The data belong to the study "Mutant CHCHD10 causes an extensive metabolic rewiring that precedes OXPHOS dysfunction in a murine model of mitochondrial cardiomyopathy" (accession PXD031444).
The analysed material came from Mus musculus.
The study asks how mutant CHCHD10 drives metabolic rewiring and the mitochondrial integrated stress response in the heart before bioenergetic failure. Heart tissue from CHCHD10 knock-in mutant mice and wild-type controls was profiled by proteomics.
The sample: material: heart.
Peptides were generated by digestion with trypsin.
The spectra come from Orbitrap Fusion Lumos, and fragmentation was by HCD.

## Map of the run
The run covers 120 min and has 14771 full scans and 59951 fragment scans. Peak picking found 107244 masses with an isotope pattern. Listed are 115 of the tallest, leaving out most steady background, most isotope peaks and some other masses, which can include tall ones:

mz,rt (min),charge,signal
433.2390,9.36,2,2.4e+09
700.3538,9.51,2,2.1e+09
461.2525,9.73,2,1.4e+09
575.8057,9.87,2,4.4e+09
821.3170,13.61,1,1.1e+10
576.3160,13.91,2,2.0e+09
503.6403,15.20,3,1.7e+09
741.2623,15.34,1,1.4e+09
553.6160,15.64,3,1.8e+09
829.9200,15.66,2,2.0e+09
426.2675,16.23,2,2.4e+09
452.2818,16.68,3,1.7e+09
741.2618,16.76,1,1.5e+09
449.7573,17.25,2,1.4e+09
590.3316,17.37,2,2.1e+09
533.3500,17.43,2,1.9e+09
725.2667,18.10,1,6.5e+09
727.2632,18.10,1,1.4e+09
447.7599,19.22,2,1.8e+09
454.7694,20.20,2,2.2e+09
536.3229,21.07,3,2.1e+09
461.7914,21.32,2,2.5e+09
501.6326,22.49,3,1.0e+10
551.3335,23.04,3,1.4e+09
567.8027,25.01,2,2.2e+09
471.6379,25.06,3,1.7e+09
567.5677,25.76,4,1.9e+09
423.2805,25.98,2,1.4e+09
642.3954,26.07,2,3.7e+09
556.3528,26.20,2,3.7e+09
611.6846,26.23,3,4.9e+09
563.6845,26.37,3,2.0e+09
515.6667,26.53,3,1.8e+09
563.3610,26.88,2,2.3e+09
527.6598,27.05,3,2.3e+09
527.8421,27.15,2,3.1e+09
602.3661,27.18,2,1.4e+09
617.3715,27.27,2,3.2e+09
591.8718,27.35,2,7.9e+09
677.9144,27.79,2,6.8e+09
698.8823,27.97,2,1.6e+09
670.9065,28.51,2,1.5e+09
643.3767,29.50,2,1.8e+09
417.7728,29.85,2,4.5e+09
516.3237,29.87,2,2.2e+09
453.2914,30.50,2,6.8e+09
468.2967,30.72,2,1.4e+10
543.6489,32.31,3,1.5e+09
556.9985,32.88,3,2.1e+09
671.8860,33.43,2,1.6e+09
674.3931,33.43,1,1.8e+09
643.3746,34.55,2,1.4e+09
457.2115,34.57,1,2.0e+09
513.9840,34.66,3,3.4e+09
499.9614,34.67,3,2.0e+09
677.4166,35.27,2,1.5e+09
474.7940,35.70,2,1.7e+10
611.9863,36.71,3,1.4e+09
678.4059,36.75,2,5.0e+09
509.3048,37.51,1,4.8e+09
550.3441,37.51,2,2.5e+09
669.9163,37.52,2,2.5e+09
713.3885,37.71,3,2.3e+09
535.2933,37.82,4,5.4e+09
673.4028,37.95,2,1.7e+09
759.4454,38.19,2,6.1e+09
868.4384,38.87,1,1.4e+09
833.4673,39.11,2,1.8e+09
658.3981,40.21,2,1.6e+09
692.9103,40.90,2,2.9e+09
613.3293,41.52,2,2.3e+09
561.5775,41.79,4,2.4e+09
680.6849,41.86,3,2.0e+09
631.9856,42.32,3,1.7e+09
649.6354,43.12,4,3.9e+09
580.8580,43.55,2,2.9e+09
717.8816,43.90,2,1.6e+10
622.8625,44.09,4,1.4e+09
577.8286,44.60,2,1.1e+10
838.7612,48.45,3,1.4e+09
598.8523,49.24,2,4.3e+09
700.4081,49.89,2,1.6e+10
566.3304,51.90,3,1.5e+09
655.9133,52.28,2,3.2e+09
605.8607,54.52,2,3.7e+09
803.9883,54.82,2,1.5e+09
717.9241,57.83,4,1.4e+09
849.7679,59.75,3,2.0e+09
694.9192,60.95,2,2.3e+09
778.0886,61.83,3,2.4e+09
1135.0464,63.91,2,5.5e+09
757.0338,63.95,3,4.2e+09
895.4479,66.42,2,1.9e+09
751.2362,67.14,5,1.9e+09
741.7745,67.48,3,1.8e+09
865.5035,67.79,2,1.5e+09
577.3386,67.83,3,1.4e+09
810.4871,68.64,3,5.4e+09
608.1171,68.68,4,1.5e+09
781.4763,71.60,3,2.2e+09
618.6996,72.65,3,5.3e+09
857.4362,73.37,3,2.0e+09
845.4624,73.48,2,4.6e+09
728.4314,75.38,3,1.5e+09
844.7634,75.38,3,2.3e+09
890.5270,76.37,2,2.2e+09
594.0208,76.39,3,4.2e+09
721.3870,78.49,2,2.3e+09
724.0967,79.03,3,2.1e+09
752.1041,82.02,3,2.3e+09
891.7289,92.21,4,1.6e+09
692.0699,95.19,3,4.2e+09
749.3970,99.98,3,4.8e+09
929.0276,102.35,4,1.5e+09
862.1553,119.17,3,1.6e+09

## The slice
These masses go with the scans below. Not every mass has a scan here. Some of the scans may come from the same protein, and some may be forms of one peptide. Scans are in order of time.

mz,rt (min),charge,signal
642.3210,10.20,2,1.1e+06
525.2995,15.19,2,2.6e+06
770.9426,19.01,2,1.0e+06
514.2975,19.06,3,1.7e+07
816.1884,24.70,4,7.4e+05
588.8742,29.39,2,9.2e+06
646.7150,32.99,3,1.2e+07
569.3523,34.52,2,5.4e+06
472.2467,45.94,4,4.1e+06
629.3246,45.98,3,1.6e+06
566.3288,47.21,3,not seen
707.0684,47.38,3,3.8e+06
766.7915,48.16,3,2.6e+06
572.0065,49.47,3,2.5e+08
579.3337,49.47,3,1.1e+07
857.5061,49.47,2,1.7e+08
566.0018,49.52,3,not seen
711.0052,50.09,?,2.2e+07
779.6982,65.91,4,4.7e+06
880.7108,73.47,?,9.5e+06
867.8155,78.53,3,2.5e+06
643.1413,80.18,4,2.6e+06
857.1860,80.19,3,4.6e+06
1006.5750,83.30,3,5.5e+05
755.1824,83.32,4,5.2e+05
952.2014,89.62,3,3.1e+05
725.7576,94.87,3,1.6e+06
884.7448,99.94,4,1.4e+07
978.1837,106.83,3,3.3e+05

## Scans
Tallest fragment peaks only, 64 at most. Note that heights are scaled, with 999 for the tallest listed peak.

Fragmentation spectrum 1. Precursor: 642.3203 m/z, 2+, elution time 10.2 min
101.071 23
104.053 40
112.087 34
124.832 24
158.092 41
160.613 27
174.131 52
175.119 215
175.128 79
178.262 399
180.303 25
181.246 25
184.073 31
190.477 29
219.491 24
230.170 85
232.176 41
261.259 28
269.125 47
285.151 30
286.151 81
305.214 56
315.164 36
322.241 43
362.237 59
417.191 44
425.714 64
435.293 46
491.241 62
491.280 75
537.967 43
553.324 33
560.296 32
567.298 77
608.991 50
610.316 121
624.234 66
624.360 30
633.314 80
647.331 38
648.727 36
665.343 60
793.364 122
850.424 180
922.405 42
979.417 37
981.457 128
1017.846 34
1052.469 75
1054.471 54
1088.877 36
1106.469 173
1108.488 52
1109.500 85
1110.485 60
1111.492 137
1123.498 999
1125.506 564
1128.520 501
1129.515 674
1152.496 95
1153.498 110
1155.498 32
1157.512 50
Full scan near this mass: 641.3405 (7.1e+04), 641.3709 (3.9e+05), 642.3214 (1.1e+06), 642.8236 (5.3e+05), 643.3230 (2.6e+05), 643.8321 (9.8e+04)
Peptide call: [TMTpro]-GESSQGMQR (confident)
Protein: OX-2 membrane glycoprotein (Cd200, O54901)
Matched peaks:
101.07	imm. Q
104.05	imm. M
112.09	imm. R-17
158.09	y1-17
175.12	y1
286.15	y2-17
305.21	whole tag
362.24	b1
417.19	y3-17
491.24	y4
491.28	b2
560.30	b3-18
633.31	p-18^2+
647.33	b4-18
665.34	b4
793.36	y7
850.42	b6
922.41	y8
981.46	b7

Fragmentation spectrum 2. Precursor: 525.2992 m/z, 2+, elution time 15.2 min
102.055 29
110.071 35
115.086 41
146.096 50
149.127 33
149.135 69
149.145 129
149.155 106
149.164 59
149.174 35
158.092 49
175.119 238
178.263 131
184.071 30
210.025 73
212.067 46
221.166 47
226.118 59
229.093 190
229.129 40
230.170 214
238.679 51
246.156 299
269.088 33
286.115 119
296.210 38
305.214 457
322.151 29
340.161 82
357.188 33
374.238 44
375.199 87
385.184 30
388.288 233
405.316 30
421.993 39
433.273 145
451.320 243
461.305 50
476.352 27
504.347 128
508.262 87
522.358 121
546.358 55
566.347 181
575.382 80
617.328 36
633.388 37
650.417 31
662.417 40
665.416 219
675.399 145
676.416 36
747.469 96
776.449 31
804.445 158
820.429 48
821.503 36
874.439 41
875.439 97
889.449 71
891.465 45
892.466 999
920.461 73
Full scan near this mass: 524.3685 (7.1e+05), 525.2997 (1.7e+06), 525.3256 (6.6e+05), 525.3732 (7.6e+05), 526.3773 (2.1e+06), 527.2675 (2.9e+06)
Peptide call: NNGVVDK[TMTpro] (confident)
Protein: Bifunctional purine biosynthesis protein ATIC (Atic, Q9CWJ9)
Matched peaks:
212.07	b2-17
229.09	b2
269.09	b3-17
286.12	b3
305.21	whole tag
357.19	a4
385.18	b4
451.32	y1
566.35	y2
665.42	y3
821.50	y5

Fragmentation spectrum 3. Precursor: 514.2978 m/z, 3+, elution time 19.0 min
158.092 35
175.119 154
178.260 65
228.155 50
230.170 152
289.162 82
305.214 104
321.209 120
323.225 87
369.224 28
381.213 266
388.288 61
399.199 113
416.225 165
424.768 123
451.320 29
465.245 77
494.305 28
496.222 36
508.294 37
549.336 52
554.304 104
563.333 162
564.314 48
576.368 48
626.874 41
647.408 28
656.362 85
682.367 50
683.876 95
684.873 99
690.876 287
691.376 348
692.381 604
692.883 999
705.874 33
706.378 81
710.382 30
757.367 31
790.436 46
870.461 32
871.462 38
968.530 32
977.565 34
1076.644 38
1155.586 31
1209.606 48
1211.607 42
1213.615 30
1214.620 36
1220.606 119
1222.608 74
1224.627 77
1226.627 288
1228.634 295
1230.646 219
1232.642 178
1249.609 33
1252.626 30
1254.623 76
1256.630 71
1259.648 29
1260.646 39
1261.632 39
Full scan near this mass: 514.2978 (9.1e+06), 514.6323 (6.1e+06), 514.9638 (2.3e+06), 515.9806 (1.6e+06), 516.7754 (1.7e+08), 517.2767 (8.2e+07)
Peptide call: [TMTpro]-C[Carbamidomethyl]VEK[TMTpro]PGSR (confident)
Protein: Mitochondrial import inner membrane translocase subunit Tim8 B (Timm8b, P62077)
Matched peaks:
158.09	y1-17
175.12	y1
305.21	whole tag
399.20	y4-17
416.23	y4
424.77	y5^2+
465.25	b1
508.29	p-18^3+
563.33	b4^2+
564.31	b2
977.57	y6
1076.64	y7

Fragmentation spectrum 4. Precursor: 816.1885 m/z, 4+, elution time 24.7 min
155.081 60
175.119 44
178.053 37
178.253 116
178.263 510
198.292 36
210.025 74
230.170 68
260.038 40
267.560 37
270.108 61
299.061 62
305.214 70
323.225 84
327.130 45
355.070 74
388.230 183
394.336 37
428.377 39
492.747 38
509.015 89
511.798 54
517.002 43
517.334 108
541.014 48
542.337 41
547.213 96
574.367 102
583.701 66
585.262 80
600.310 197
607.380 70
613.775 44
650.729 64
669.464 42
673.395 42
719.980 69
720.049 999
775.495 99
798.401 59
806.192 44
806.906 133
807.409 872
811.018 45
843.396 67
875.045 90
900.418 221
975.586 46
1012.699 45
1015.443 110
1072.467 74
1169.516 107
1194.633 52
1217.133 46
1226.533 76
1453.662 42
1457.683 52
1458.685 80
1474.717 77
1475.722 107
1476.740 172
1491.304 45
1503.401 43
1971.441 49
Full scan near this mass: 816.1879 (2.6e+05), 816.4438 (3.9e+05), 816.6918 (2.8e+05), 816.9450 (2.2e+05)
Peptide call: [TMTpro]-K[TMTpro]K[TMTpro]PAPDAQAESGPGDGGGEPDGGVR (confident)
Protein: La-related protein 1 (Larp1, Q6ZQ58)
Matched peaks:
175.12	y1
270.11	int(PGD)
305.21	whole tag
327.13	int(GPGD)
388.23	y4
517.33	b6^3+
541.01	b7^3+
583.70	b8^3+
585.26	y13^2+
600.31	y6
607.38	b9^3+
613.78	y14^2+
669.46	b4^2+
775.50	b6^2+
811.02	b7^2+
843.40	y9
875.05	b8^2+
900.42	y10
1015.44	y11
1072.47	y12
1169.52	y13
1226.53	y14

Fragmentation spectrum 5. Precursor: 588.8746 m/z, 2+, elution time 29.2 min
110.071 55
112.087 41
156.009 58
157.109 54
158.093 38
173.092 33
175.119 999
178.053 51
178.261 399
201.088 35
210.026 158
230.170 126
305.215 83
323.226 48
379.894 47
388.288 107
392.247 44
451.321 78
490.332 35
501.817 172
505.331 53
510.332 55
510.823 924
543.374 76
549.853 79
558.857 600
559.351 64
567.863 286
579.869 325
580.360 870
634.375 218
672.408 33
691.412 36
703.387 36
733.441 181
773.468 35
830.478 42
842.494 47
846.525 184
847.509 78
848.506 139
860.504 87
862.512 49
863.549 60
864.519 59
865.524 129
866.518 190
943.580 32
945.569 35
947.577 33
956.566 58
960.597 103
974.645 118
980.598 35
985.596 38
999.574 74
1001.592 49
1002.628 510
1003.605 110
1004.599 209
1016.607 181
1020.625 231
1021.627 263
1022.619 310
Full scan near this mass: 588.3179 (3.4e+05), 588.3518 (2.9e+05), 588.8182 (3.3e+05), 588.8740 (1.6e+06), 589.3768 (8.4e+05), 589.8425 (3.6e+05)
Peptide call: [TMTpro]-SIEVLRR (fairly confident)
Protein: NADH dehydrogenase [ubiquinone] 1 alpha subcomplex subunit 9, mitochondrial (Ndufa9, Q9DC69) (or a close relative)
Matched peaks:
112.09	imm. R-17
157.11	y1-18
158.09	y1-17
175.12	y1
305.22	whole tag
392.25	b1
501.82	b6^2+
505.33	b2
543.37	y4
579.87	p-18^2+
580.36	p-17^2+
634.38	b3
733.44	b4
846.53	b5
985.60	b6-17
1002.63	b6

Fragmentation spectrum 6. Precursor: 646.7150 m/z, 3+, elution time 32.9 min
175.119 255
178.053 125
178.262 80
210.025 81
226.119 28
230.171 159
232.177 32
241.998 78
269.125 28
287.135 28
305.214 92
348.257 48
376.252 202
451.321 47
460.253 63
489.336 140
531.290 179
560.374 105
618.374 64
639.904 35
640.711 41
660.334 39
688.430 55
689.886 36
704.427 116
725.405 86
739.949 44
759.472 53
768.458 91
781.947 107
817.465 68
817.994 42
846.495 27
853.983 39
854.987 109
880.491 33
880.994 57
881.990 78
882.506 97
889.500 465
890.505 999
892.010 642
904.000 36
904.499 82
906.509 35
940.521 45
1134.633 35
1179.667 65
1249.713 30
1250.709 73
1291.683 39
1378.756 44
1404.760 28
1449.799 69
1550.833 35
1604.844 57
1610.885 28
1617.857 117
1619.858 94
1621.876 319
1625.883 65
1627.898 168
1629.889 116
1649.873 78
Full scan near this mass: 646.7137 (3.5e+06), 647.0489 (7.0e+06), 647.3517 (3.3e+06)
Peptide call: [TMTpro]-AIAQASK[TMTpro]EAGVER (confident)
Protein: NADH dehydrogenase [ubiquinone] 1 alpha subcomplex subunit 9, mitochondrial (Ndufa9, Q9DC69)
Matched peaks:
175.12	y1
287.14	y2-17
305.21	whole tag
348.26	a1
376.25	b1
460.25	y4
489.34	b2
531.29	y5
560.37	b3
639.90	b7^2+
640.71	p-18^3+
660.33	y6
688.43	b4
689.89	y10^2+
704.43	b8^2+
725.41	y11^2+
739.95	b9^2+
759.47	b5
768.46	b10^2+
781.95	y12^2+
817.99	b11^2+
846.50	b6
882.51	b12^2+
1179.67	y8
1250.71	y9
1378.76	y10
1449.80	y11

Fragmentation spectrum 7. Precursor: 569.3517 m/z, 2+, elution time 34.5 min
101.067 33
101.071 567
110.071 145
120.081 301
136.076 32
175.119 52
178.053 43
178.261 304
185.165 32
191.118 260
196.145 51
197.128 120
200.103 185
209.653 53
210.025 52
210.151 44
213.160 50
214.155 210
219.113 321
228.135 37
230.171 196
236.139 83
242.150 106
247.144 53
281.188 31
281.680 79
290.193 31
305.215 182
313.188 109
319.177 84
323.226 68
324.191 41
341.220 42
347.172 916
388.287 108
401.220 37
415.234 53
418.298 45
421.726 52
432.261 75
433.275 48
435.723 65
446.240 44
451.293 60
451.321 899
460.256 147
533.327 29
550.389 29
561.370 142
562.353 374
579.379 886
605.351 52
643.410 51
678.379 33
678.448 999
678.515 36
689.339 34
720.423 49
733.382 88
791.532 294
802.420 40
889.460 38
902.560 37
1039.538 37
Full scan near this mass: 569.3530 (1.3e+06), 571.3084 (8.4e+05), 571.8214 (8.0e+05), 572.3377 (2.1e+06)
Peptide call: FAQIVQK[TMTpro] (confident)
Protein: Mitochondrial import inner membrane translocase subunit Tim8 B (Timm8b, P62077)
Matched peaks:
101.07	imm. Q
120.08	imm. F
185.17	int(IV-28)
191.12	a2
200.10	int(AQ)
213.16	int(IV)
214.16	int(QI-28)
219.11	b2
228.14	int(VQ)
242.15	int(QI)
305.22	whole tag
313.19	int(AQI)
319.18	a3
341.22	int(QIV)
347.17	b3
432.26	a4
451.32	y1
460.26	b4
561.37	y2-18
562.35	y2-17
579.38	y2
678.45	y3
791.53	y4
902.56	y5-17

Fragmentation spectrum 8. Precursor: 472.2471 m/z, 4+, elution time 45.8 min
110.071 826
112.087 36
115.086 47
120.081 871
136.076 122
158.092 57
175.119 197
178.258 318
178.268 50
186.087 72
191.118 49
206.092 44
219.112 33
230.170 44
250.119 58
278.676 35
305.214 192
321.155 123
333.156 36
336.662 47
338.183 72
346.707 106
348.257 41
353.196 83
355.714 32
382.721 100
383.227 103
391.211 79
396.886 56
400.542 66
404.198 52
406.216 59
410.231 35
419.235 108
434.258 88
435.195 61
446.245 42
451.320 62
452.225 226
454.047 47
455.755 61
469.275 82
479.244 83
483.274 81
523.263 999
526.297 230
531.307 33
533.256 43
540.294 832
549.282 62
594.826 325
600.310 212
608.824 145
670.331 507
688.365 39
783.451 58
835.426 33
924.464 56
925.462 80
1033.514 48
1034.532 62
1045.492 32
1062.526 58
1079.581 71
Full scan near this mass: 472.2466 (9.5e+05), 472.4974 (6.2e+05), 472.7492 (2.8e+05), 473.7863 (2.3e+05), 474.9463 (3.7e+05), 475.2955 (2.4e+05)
Peptide call: [TMTpro]-EDRFLNHFANYR (confident)
Protein: NADH dehydrogenase [ubiquinone] 1 alpha subcomplex subunit 9, mitochondrial (Ndufa9, Q9DC69)
Matched peaks:
110.07	imm. H
112.09	imm. R-17
120.08	imm. F
136.08	imm. Y
158.09	y1-17
175.12	y1
186.09	int(AN)
191.12	int(FA-28)
219.11	int(FA)
305.21	whole tag
321.16	y2-17
333.16	int(FAN)
338.18	y2
353.20	b3^2+
404.20	y6^2+
406.22	b7^3+
434.26	b1
435.20	y3-17
452.23	y3
483.27	b5^2+
523.26	y4
531.31	int(RFLN)
540.29	b6^2+
549.28	b2
600.31	b7-17^2+
608.82	b7^2+
670.33	y5
688.37	b3-17
835.43	b4-17
1079.58	b6

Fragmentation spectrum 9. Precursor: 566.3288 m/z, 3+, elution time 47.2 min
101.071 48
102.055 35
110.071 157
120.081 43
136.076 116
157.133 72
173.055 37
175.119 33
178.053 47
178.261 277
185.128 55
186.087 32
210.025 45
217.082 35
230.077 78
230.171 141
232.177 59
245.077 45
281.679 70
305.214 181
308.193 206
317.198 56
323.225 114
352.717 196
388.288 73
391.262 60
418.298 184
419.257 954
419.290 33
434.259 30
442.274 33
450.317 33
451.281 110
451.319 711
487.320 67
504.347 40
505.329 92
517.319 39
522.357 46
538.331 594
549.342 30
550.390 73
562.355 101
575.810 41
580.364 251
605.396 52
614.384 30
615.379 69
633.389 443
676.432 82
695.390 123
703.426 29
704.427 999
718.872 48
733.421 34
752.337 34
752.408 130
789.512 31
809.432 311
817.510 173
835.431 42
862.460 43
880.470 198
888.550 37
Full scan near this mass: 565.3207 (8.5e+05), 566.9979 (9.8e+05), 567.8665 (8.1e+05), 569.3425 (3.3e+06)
Peptide call: [TMTpro]-LSQAIAGGDEK[TMTpro] (confident)
Protein: Sharpin (Sharpin, Q91WA6)
Matched peaks:
101.07	imm. Q
102.06	imm. E
157.13	int(AI-28)
173.06	int(GD)
185.13	int(AI)
186.09	int(AGG)
217.08	int(DE-28)
230.08	int(GGD)
245.08	int(DE)
281.68	y2-18^2+
305.21	whole tag
418.30	b1
451.32	y1
487.32	b2-18
505.33	b2
562.36	y2-18
580.36	y2
605.40	a3
615.38	b3-18
633.39	b3
676.43	a4
695.39	y3
704.43	b4
752.41	y4
789.51	a5
809.43	y5
817.51	b5
862.46	y6-18
880.47	y6
888.55	b6

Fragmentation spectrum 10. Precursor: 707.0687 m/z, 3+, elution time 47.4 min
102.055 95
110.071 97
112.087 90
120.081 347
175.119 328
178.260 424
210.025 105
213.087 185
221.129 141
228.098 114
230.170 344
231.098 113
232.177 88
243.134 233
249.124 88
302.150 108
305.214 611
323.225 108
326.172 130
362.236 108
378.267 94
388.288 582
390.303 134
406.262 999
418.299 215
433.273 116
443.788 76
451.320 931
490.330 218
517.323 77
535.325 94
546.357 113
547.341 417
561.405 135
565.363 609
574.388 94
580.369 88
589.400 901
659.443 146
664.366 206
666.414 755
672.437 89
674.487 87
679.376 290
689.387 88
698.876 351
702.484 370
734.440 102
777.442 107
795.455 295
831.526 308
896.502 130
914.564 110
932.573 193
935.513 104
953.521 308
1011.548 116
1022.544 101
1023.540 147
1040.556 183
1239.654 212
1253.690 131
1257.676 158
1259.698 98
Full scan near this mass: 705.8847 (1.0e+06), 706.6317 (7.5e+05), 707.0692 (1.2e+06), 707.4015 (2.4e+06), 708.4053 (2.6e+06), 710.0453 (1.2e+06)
Peptide call: K[TMTpro]GVLETFSGTETNK[TMTpro] (confident)
Protein: GTP:AMP phosphotransferase AK3, mitochondrial (Ak3, Q9WTP7)
Matched peaks:
102.06	imm. E
120.08	imm. F
213.09	int(ET-18)
221.13	int(TF-28)
231.10	int(ET)
243.13	int(LE)
249.12	int(TF)
305.21	whole tag
451.32	y1
490.33	b2
561.41	a3
565.36	y2
589.40	b3
666.41	y3
674.49	a4
702.48	b4
777.44	y4-18
795.46	y4
831.53	b5
896.50	y5
914.56	b6-18
932.57	b6
935.51	y6-18
953.52	y6
1022.54	y7-18
1040.56	y7

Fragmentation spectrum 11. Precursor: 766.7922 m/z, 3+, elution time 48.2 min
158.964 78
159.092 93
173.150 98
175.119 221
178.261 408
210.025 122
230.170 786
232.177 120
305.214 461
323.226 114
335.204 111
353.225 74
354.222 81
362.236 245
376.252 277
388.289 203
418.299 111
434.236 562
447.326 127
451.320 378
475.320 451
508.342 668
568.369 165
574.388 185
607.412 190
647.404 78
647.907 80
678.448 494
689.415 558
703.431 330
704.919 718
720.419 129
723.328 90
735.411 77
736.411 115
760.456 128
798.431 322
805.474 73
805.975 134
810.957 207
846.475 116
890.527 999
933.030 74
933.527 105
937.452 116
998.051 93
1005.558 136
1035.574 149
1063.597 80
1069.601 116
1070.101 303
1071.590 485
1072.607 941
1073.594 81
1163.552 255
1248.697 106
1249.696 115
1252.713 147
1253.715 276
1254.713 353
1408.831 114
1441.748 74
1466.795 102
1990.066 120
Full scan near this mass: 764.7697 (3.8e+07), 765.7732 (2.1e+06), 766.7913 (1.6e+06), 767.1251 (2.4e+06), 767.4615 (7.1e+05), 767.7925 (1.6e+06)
Peptide call: [TMTpro]-GIVN[Deamidated]ATK[TMTpro]DPDAVGK[TMTpro] (confident)
Protein: NADH dehydrogenase [ubiquinone] 1 alpha subcomplex subunit 9, mitochondrial (Ndufa9, Q9DC69)
Matched peaks:
305.21	whole tag
362.24	b1
447.33	a2
451.32	y1
475.32	b2
508.34	y2
574.39	b3
607.41	y3
647.40	b7^2+
647.91	b7^2+ M+1
678.45	y4
689.42	b4
704.92	b8^2+
720.42	int(N[Deamidated]ATK[TMTpro])
760.46	b5
805.47	y10^2+
805.98	y10^2+ M+1
810.96	b10^2+
846.48	b11^2+
890.53	y6
1005.56	y7
1408.83	b8

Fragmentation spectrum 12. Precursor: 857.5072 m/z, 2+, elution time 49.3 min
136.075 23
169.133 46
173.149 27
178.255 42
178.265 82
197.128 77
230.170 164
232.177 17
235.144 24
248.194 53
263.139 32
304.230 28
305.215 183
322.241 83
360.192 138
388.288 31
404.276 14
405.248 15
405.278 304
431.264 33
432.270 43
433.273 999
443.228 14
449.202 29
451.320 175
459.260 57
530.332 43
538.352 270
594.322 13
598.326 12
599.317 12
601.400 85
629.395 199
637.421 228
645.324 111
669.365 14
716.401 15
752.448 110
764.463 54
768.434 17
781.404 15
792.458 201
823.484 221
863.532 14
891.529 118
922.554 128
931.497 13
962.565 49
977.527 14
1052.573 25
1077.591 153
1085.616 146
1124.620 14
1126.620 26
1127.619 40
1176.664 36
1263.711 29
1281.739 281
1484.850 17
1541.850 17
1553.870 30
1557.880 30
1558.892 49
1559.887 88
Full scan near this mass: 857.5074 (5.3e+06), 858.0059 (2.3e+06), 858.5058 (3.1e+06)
Peptide call: [TMTpro]-QPVYVADVSK[TMTpro] (confident)
Protein: NADH dehydrogenase [ubiquinone] 1 alpha subcomplex subunit 9, mitochondrial (Ndufa9, Q9DC69)
Matched peaks:
136.08	imm. Y
169.13	int(PV-28)
197.13	int(PV)
235.14	int(VY-28)
263.14	int(VY)
305.22	whole tag
360.19	int(PVY)
405.28	a1
433.27	b1
449.20	int(YVAD)
451.32	y1
459.26	int(PVYV)
530.33	b2
538.35	y2
601.40	a3
629.40	b3
637.42	y3
645.32	int(PVYVAD)
752.45	y4
764.46	a4
792.46	b4
823.48	y5
863.53	a5
891.53	b5
922.55	y6
962.57	b6
1077.59	b7
1085.62	y7
1176.66	b8
1281.74	y9

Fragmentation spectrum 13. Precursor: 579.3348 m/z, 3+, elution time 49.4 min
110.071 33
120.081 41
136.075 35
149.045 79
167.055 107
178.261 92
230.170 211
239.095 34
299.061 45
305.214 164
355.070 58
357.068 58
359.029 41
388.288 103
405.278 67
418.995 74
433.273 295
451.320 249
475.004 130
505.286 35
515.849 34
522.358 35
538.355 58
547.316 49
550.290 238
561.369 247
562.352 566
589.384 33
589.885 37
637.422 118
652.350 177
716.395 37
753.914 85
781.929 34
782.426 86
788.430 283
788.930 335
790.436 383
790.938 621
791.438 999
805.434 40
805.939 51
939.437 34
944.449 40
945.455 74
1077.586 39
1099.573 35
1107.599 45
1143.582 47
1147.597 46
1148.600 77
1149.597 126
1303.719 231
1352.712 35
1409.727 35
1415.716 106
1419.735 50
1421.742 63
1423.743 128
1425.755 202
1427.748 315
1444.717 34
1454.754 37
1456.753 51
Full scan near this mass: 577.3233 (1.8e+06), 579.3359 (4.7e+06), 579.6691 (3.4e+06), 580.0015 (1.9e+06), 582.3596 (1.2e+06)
Peptide call: [TMTpro]-QPVYVADVSK[TMTpro] and a sodium ion in place of a proton (+21.982 Da), position not fixed by the fragments (tentative)
Protein: NADH dehydrogenase [ubiquinone] 1 alpha subcomplex subunit 9, mitochondrial (Ndufa9, Q9DC69), if the peptide is right
Matched peaks:
136.08	imm. Y
305.21	whole tag
405.28	a1
433.27	b1
451.32	y1
538.36	y2
637.42	y3
1099.57	b7
1107.60	y7
1303.72	y9

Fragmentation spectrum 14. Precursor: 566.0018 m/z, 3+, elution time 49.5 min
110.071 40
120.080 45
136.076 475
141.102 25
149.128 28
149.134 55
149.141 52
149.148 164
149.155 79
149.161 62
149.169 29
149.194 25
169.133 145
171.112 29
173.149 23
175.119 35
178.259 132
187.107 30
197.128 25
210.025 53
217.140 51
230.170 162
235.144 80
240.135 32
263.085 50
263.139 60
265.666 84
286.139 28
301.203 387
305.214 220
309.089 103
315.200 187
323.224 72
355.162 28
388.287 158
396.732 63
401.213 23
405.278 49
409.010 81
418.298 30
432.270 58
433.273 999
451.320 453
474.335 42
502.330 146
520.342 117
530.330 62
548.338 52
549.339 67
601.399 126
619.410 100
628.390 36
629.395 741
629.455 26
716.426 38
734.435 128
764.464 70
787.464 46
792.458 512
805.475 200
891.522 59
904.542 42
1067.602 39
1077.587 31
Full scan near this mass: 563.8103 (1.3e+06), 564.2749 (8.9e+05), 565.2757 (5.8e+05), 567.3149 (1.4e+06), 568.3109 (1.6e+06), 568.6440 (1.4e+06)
Relative to scan 12, this peptide measures about 18.02 Da lighter. Recurring here: that scan's b1, b2, b3, b4, b5, b7 and y1. Moved by the same mass: scan 12's y2 to 520.34, y3 to 619.41, y4 to 734.44, y5 to 805.48, y6 to 904.54.
Peptide call: [TMTpro]-QPVYVADVS[Dehydrated]K[TMTpro] (fairly confident)
Protein: NADH dehydrogenase [ubiquinone] 1 alpha subcomplex subunit 9, mitochondrial (Ndufa9, Q9DC69)
Matched peaks:
136.08	imm. Y
169.13	int(PV-28)
171.11	int(VA)
197.13	int(PV)
235.14	int(VY-28)
263.14	int(VY)
286.14	int(VAD)
301.20	y3-18^2+
305.21	whole tag
355.16	int(ADVS[Dehydrated])
405.28	a1
433.27	b1
451.32	y1
502.33	a2
520.34	y2
530.33	b2
601.40	a3
619.41	y3
629.40	b3
716.43	y4-18
734.44	y4
764.46	a4
787.46	y5-18
792.46	b4
805.48	y5
891.52	b5
904.54	y6
1067.60	y7
1077.59	b7

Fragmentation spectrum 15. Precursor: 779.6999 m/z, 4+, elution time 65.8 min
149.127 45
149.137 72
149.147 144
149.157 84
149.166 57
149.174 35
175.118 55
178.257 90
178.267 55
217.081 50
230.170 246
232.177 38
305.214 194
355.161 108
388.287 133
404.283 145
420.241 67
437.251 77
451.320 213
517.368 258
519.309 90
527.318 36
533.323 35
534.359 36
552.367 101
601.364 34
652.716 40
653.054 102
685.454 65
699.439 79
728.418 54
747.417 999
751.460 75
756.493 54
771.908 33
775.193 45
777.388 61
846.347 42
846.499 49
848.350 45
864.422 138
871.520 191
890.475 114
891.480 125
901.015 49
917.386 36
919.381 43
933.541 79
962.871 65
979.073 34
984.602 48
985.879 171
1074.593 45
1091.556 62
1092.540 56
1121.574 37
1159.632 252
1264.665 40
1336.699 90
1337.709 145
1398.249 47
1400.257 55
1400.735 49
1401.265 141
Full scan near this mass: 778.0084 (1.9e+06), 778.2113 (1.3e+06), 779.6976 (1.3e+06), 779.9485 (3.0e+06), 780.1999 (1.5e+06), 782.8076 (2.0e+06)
Peptide call: [TMTpro]-VDTEDVEK[TMTpro]K[TMTpro]PESFFTK[TMTpro] (confident)
Protein: SUMO-activating enzyme subunit 1 (Sae1, Q9R1T2)
Matched peaks:
305.21	whole tag
404.28	b1
451.32	y1
519.31	b2
534.36	y2-18
552.37	y2
653.05	b9^3+
699.44	y3
728.42	b11^3+
751.46	y11^3+
775.19	p-18^4+
846.50	y4
864.42	b5
933.54	y5
979.07	b9^2+
1092.54	b7
1159.63	y7

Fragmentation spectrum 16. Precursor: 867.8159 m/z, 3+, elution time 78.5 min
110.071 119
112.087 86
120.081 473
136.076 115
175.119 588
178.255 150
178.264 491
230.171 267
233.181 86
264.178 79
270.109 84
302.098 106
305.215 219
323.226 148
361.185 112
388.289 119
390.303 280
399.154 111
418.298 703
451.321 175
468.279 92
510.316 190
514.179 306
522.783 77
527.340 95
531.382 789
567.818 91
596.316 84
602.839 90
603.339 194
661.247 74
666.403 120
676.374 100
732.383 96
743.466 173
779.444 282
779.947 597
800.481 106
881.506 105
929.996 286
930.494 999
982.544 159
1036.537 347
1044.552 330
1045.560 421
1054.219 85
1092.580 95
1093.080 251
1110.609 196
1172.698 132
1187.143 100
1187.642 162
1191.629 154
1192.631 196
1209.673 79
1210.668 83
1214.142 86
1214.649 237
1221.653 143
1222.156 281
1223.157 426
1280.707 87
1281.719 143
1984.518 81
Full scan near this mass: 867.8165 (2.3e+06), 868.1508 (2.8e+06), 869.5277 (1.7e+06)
Peptide call: [TMTpro]-ILPDGEDFLAVQTSQGVPVRR (fairly confident)
Protein: Phosphatidylinositol 3,4,5-trisphosphate 5-phosphatase 2 (Inppl1, Q6P549)
Matched peaks:
112.09	imm. R-17
120.08	imm. F
175.12	y1
264.18	y4^2+
270.11	int(PDG)
302.10	int(DGE)
305.22	whole tag
390.30	a1
399.15	int(PDGE)
418.30	b1
510.32	y4-17
514.18	int(PDGED)
527.34	y4
531.38	b2
661.25	int(PDGEDF)
666.40	y6-17
743.47	b4
779.44	y14^2+
800.48	b5
881.51	y8-17
930.00	y17^2+
982.54	y9-17
1044.55	b7
1045.56	b7 M+1
1092.58	y20^2+
1110.61	y10-17
1191.63	b8
1192.63	b8 M+1
1209.67	y11-17
1210.67	y11-17 M+1
1280.71	y12-17

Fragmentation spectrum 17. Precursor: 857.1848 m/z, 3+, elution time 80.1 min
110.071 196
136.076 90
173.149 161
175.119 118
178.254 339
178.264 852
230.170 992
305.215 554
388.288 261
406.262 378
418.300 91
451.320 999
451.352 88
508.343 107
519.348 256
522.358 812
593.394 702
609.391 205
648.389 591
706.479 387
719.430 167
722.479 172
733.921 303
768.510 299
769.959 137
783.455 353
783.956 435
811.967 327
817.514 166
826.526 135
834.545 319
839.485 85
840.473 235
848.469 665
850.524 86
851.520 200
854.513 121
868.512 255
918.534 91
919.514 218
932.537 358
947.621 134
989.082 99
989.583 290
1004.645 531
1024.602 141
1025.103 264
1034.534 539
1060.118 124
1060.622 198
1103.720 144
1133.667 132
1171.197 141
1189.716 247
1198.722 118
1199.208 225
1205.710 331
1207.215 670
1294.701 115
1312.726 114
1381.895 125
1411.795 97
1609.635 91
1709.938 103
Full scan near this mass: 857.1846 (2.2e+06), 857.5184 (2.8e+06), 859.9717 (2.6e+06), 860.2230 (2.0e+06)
Peptide call: [TMTpro]-TLEAEADK[TMTpro]VGLQLAAK[TMTpro] (confident)
Protein: Metalloendopeptidase OMA1, mitochondrial (Oma1, Q9D8H7)
Matched peaks:
305.22	whole tag
406.26	b1
451.32	y1
519.35	b2
522.36	y2
593.39	y3
648.39	b3
706.48	y4
719.43	b4
733.92	b8^2+
768.51	y9^2+
783.46	b9^2+
783.96	b9^2+ M+1
811.97	b10^2+
817.51	y5-17
834.55	y5
848.47	b5
868.51	b11^2+
919.51	b6
932.54	b12^2+
947.62	y6
989.08	b13^2+
1004.65	y7
1024.60	b14^2+
1025.10	b14^2+ M+1
1034.53	b7
1060.12	b15^2+
1060.62	b15^2+ M+1
1103.72	y8

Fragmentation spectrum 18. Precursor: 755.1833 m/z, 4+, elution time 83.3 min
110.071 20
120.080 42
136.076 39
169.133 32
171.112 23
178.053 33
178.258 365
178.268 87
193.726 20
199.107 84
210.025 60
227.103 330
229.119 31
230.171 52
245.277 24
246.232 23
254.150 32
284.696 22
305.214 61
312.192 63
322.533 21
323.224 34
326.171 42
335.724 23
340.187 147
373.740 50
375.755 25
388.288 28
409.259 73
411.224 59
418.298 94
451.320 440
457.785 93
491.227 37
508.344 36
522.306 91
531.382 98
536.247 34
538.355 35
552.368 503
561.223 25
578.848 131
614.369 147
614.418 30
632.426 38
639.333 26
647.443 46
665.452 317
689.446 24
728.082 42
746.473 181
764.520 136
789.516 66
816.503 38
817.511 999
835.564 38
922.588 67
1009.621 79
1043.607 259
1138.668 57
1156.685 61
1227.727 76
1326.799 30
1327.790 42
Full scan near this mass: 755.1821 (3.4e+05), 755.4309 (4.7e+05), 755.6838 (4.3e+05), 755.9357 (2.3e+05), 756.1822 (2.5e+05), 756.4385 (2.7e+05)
Peptide call: [TMTpro]-IITGGAPELAVEGNGPVESSAVLTK[TMTpro] (confident)
Protein: Cleavage stimulation factor subunit 3 (Cstf3, Q99LI7)
Matched peaks:
171.11	int(AV)
199.11	int(PE-28)
227.10	int(PE)
229.12	int(VE)
254.15	int(GPV)
305.21	whole tag
326.17	int(PVE)
340.19	int(PEL)
411.22	int(APEL)
418.30	b1
451.32	y1
531.38	b2
552.37	y2
614.42	b3-18
632.43	b3
639.33	int(PELAVE)
647.44	y3-18
665.45	y3
689.45	b4
746.47	b5
764.52	y4
789.52	a6
817.51	b6
835.56	y5
922.59	y6
1009.62	y7
1043.61	b8
1138.67	y8
1156.69	b9
1227.73	b10
1326.80	b11

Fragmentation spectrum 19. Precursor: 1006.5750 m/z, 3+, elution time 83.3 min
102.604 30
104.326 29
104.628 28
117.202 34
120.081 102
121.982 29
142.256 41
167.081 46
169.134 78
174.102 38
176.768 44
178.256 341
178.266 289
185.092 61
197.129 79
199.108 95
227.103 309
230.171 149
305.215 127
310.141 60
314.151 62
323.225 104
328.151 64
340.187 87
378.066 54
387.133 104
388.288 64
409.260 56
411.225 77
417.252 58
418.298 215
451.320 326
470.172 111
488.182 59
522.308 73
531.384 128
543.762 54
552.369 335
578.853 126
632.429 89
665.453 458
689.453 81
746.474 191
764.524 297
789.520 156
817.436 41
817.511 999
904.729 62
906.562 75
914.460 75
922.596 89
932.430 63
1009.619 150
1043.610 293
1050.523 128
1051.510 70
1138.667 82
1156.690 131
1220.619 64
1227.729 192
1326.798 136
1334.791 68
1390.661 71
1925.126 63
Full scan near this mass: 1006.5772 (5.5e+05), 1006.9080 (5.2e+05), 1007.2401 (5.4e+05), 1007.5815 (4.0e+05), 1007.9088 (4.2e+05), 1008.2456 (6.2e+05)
The same neutral mass as scan 18, in a different charge state and at about the same time. The peaks in common include scan 18's b11, y1, y2, y3, y4, y6, y7 and y8.
Peptide call: [TMTpro]-IITGGAPELAVEGNGPVESSAVLTK[TMTpro] (confident)
Protein: Cleavage stimulation factor subunit 3 (Cstf3, Q99LI7)
Matched peaks:
169.13	int(PV-28)
197.13	int(PV)
199.11	int(PE-28)
227.10	int(PE)
305.22	whole tag
340.19	int(PEL)
411.23	int(APEL)
418.30	b1
451.32	y1
531.38	b2
552.37	y2
632.43	b3
665.45	y3
689.45	b4
746.47	b5
764.52	y4
789.52	a6
817.51	b6
922.60	y6
1009.62	y7
1043.61	b8
1138.67	y8
1156.69	b9
1227.73	b10
1326.80	b11
1334.79	y10

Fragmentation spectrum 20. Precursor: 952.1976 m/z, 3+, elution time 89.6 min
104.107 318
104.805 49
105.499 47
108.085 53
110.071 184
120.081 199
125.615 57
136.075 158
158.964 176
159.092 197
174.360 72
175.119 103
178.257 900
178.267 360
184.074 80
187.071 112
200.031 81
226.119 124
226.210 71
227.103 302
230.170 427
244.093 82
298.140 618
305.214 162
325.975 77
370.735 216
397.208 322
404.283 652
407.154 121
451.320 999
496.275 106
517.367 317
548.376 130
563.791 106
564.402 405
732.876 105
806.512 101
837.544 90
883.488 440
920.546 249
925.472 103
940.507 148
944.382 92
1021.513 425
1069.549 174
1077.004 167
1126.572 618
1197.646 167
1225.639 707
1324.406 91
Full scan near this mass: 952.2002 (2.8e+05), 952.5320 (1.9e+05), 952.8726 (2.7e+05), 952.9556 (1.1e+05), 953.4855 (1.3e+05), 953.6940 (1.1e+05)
Peptide call: [TMTpro]-VLN[Ammonia-loss]GPDGEGVPEAVVTLNNQIK[TMTpro] (leaning)
Protein: BOS complex subunit NOMO1 (Nomo1, Q6GQT9), if the peptide is right
Matched peaks:
244.09	int(GEG)
298.14	int(PEA)
305.21	whole tag
397.21	int(VPEA)
404.28	b1
451.32	y1
496.28	int(PEAVV)
517.37	b2
564.40	y2
806.51	y4
883.49	b6
920.55	y5
940.51	b7
1069.55	b8
1126.57	b9
1197.65	a10
1225.64	b10

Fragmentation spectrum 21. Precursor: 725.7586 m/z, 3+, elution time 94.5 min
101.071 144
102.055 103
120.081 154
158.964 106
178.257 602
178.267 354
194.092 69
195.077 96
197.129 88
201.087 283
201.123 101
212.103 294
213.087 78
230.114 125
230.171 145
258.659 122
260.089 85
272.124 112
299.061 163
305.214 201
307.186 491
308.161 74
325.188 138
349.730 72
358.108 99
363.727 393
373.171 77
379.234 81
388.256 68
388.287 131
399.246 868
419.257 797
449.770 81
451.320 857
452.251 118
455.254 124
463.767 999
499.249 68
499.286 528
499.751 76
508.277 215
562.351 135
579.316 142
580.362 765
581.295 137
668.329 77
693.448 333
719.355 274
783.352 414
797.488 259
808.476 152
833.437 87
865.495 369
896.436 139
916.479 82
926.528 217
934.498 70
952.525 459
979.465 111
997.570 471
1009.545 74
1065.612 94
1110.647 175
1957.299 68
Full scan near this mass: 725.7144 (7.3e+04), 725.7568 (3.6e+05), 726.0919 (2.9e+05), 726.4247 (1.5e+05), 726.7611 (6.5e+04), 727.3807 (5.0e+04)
Peptide call: [TMTpro]-NPPLAEALLSGDLEK[TMTpro] (confident)
Protein: Protein DDI1 homolog 2 (Ddi2, A2ADY9)
Matched peaks:
102.06	imm. E
260.09	int(SGD)
272.12	int(AEA)
305.21	whole tag
373.17	int(LSGD)
379.23	int(PPLA)
419.26	b1
451.32	y1
499.29	b2-17
508.28	int(PPLAE)
562.35	y2-18
579.32	int(PPLAEA)
580.36	y2
693.45	y3
797.49	b5
808.48	y4
865.50	y5
926.53	b6
952.53	y6
997.57	b7
1065.61	y7
1110.65	b8

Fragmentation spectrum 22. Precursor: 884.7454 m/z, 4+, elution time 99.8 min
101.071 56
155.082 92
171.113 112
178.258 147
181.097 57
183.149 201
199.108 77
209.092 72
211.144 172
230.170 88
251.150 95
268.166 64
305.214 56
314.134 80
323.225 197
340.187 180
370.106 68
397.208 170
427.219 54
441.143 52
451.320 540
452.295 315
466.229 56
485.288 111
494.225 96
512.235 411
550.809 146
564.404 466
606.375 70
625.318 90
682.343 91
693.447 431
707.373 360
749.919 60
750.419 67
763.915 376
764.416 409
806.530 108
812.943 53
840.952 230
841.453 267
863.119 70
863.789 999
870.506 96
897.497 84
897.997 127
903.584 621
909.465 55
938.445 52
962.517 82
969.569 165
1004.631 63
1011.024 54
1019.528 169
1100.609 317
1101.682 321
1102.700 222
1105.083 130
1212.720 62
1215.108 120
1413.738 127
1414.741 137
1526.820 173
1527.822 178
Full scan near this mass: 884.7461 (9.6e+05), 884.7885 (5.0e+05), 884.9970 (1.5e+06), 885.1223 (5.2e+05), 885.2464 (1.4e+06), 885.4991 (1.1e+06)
Peptide call: [TMTpro]-IHISDVMPTDLPGLEDLGVQPTPLELK[TMTpro] (confident)
Protein: NADH dehydrogenase [ubiquinone] 1 alpha subcomplex subunit 9, mitochondrial (Ndufa9, Q9DC69)
Matched peaks:
101.07	imm. Q
155.08	int(PG)
171.11	int(GL)
181.10	int(PT-18)
183.15	int(LP-28)
199.11	int(PT)
211.14	int(LP)
251.15	int(HI)
268.17	int(LPG)
305.21	whole tag
314.13	int(PTD)
340.19	int(PLE)
397.21	int(PGLE)
427.22	int(PTDL)
451.32	y1
452.30	y5^2+
485.29	b6^2+
512.24	int(PGLED)
550.81	b7^2+
564.40	y2
606.38	y8-18^2+
625.32	int(PGLEDL)
693.45	y3
707.37	b10^2+
763.92	b11^2+
764.42	b11^2+ M+1
806.53	y4
840.95	b13^2+
841.45	b13^2+ M+1
870.51	b5
897.50	b14^2+
898.00	b14^2+ M+1
903.58	y5
969.57	b6
1004.63	y6
1019.53	b16^2+
1100.61	b7
1101.68	y7
1212.72	y8-17
1413.74	b10
1414.74	b10 M+1
1526.82	b11
1527.82	b11 M+1

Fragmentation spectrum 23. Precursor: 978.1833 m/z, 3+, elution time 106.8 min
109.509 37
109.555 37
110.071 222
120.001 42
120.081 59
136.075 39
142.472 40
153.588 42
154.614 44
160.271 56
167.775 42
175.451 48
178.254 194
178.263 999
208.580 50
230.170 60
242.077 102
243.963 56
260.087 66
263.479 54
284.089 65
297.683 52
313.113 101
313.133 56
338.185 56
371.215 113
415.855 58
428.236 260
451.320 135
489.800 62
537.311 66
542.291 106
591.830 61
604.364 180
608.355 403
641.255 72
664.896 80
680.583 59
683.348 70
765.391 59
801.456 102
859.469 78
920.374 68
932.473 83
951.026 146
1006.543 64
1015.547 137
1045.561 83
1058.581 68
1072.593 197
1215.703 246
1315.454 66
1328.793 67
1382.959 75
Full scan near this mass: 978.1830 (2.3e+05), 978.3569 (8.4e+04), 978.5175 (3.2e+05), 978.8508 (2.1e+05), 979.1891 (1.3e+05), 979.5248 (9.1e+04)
Peptide call: unidentified

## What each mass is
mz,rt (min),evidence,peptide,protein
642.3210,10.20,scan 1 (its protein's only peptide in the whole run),[TMTpro]-GESSQGMQR,Cd200 (rests on one peptide)
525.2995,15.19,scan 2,NNGVVDK[TMTpro],Atic
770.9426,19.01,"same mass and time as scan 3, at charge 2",[TMTpro]-C[Carbamidomethyl]VEK[TMTpro]PGSR,Timm8b
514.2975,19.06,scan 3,[TMTpro]-C[Carbamidomethyl]VEK[TMTpro]PGSR,Timm8b
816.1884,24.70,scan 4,[TMTpro]-K[TMTpro]K[TMTpro]PAPDAQAESGPGDGGGEPDGGVR,Larp1
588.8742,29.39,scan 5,[TMTpro]-SIEVLRR,Ndufa9 (or a close relative)
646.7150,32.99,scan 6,[TMTpro]-AIAQASK[TMTpro]EAGVER,Ndufa9
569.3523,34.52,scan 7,FAQIVQK[TMTpro],Timm8b
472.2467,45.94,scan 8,[TMTpro]-EDRFLNHFANYR,Ndufa9
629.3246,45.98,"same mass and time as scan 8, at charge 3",[TMTpro]-EDRFLNHFANYR,Ndufa9
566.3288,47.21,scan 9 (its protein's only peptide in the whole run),[TMTpro]-LSQAIAGGDEK[TMTpro],Sharpin (rests on one peptide)
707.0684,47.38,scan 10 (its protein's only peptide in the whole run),K[TMTpro]GVLETFSGTETNK[TMTpro],Ak3 (rests on one peptide)
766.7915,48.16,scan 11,[TMTpro]-GIVN[Deamidated]ATK[TMTpro]DPDAVGK[TMTpro],Ndufa9
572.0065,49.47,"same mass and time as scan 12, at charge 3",[TMTpro]-QPVYVADVSK[TMTpro],Ndufa9
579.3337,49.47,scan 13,[TMTpro]-QPVYVADVSK[TMTpro] with a sodium ion in place of a proton (+21.982 Da); the site is not settled (only a guess),"Ndufa9, if the peptide is right"
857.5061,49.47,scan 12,[TMTpro]-QPVYVADVSK[TMTpro],Ndufa9
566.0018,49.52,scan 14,[TMTpro]-QPVYVADVS[Dehydrated]K[TMTpro],Ndufa9
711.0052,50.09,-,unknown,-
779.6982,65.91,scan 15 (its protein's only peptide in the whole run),[TMTpro]-VDTEDVEK[TMTpro]K[TMTpro]PESFFTK[TMTpro],Sae1 (rests on one peptide)
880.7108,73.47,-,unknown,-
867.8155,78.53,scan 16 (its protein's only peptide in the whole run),[TMTpro]-ILPDGEDFLAVQTSQGVPVRR,Inppl1 (rests on one peptide)
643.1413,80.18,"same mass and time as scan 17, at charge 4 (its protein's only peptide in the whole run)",[TMTpro]-TLEAEADK[TMTpro]VGLQLAAK[TMTpro],Oma1 (rests on one peptide)
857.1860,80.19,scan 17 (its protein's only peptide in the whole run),[TMTpro]-TLEAEADK[TMTpro]VGLQLAAK[TMTpro],Oma1 (rests on one peptide)
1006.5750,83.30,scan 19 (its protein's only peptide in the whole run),[TMTpro]-IITGGAPELAVEGNGPVESSAVLTK[TMTpro],Cstf3 (rests on one peptide)
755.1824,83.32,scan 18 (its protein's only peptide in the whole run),[TMTpro]-IITGGAPELAVEGNGPVESSAVLTK[TMTpro],Cstf3 (rests on one peptide)
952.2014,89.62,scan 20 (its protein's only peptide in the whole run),[TMTpro]-VLN[Ammonia-loss]GPDGEGVPEAVVTLNNQIK[TMTpro] (uncertain),"Nomo1, if the peptide is right (rests on one peptide)"
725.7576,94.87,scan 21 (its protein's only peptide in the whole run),[TMTpro]-NPPLAEALLSGDLEK[TMTpro],Ddi2 (rests on one peptide)
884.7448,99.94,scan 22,[TMTpro]-IHISDVMPTDLPGLEDLGVQPTPLELK[TMTpro],Ndufa9
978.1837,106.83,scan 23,unknown,-

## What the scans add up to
- Scans 3 and 7: 2 peptides of Mitochondrial import inner membrane translocase subunit Tim8 B (Timm8b, P62077). These scans cover residues 40-47 and 74-80 of its 83 residues.
- Scans 5, 6, 8, 11, 12, 14 and 22: 6 peptides of NADH dehydrogenase [ubiquinone] 1 alpha subcomplex subunit 9, mitochondrial (Ndufa9, Q9DC69). These scans cover residues 151-163, 210-221, 238-261 and 322-355 of its 377 residues. 1 of the peptides could also come from a close relative. Scan 13 may belong here too.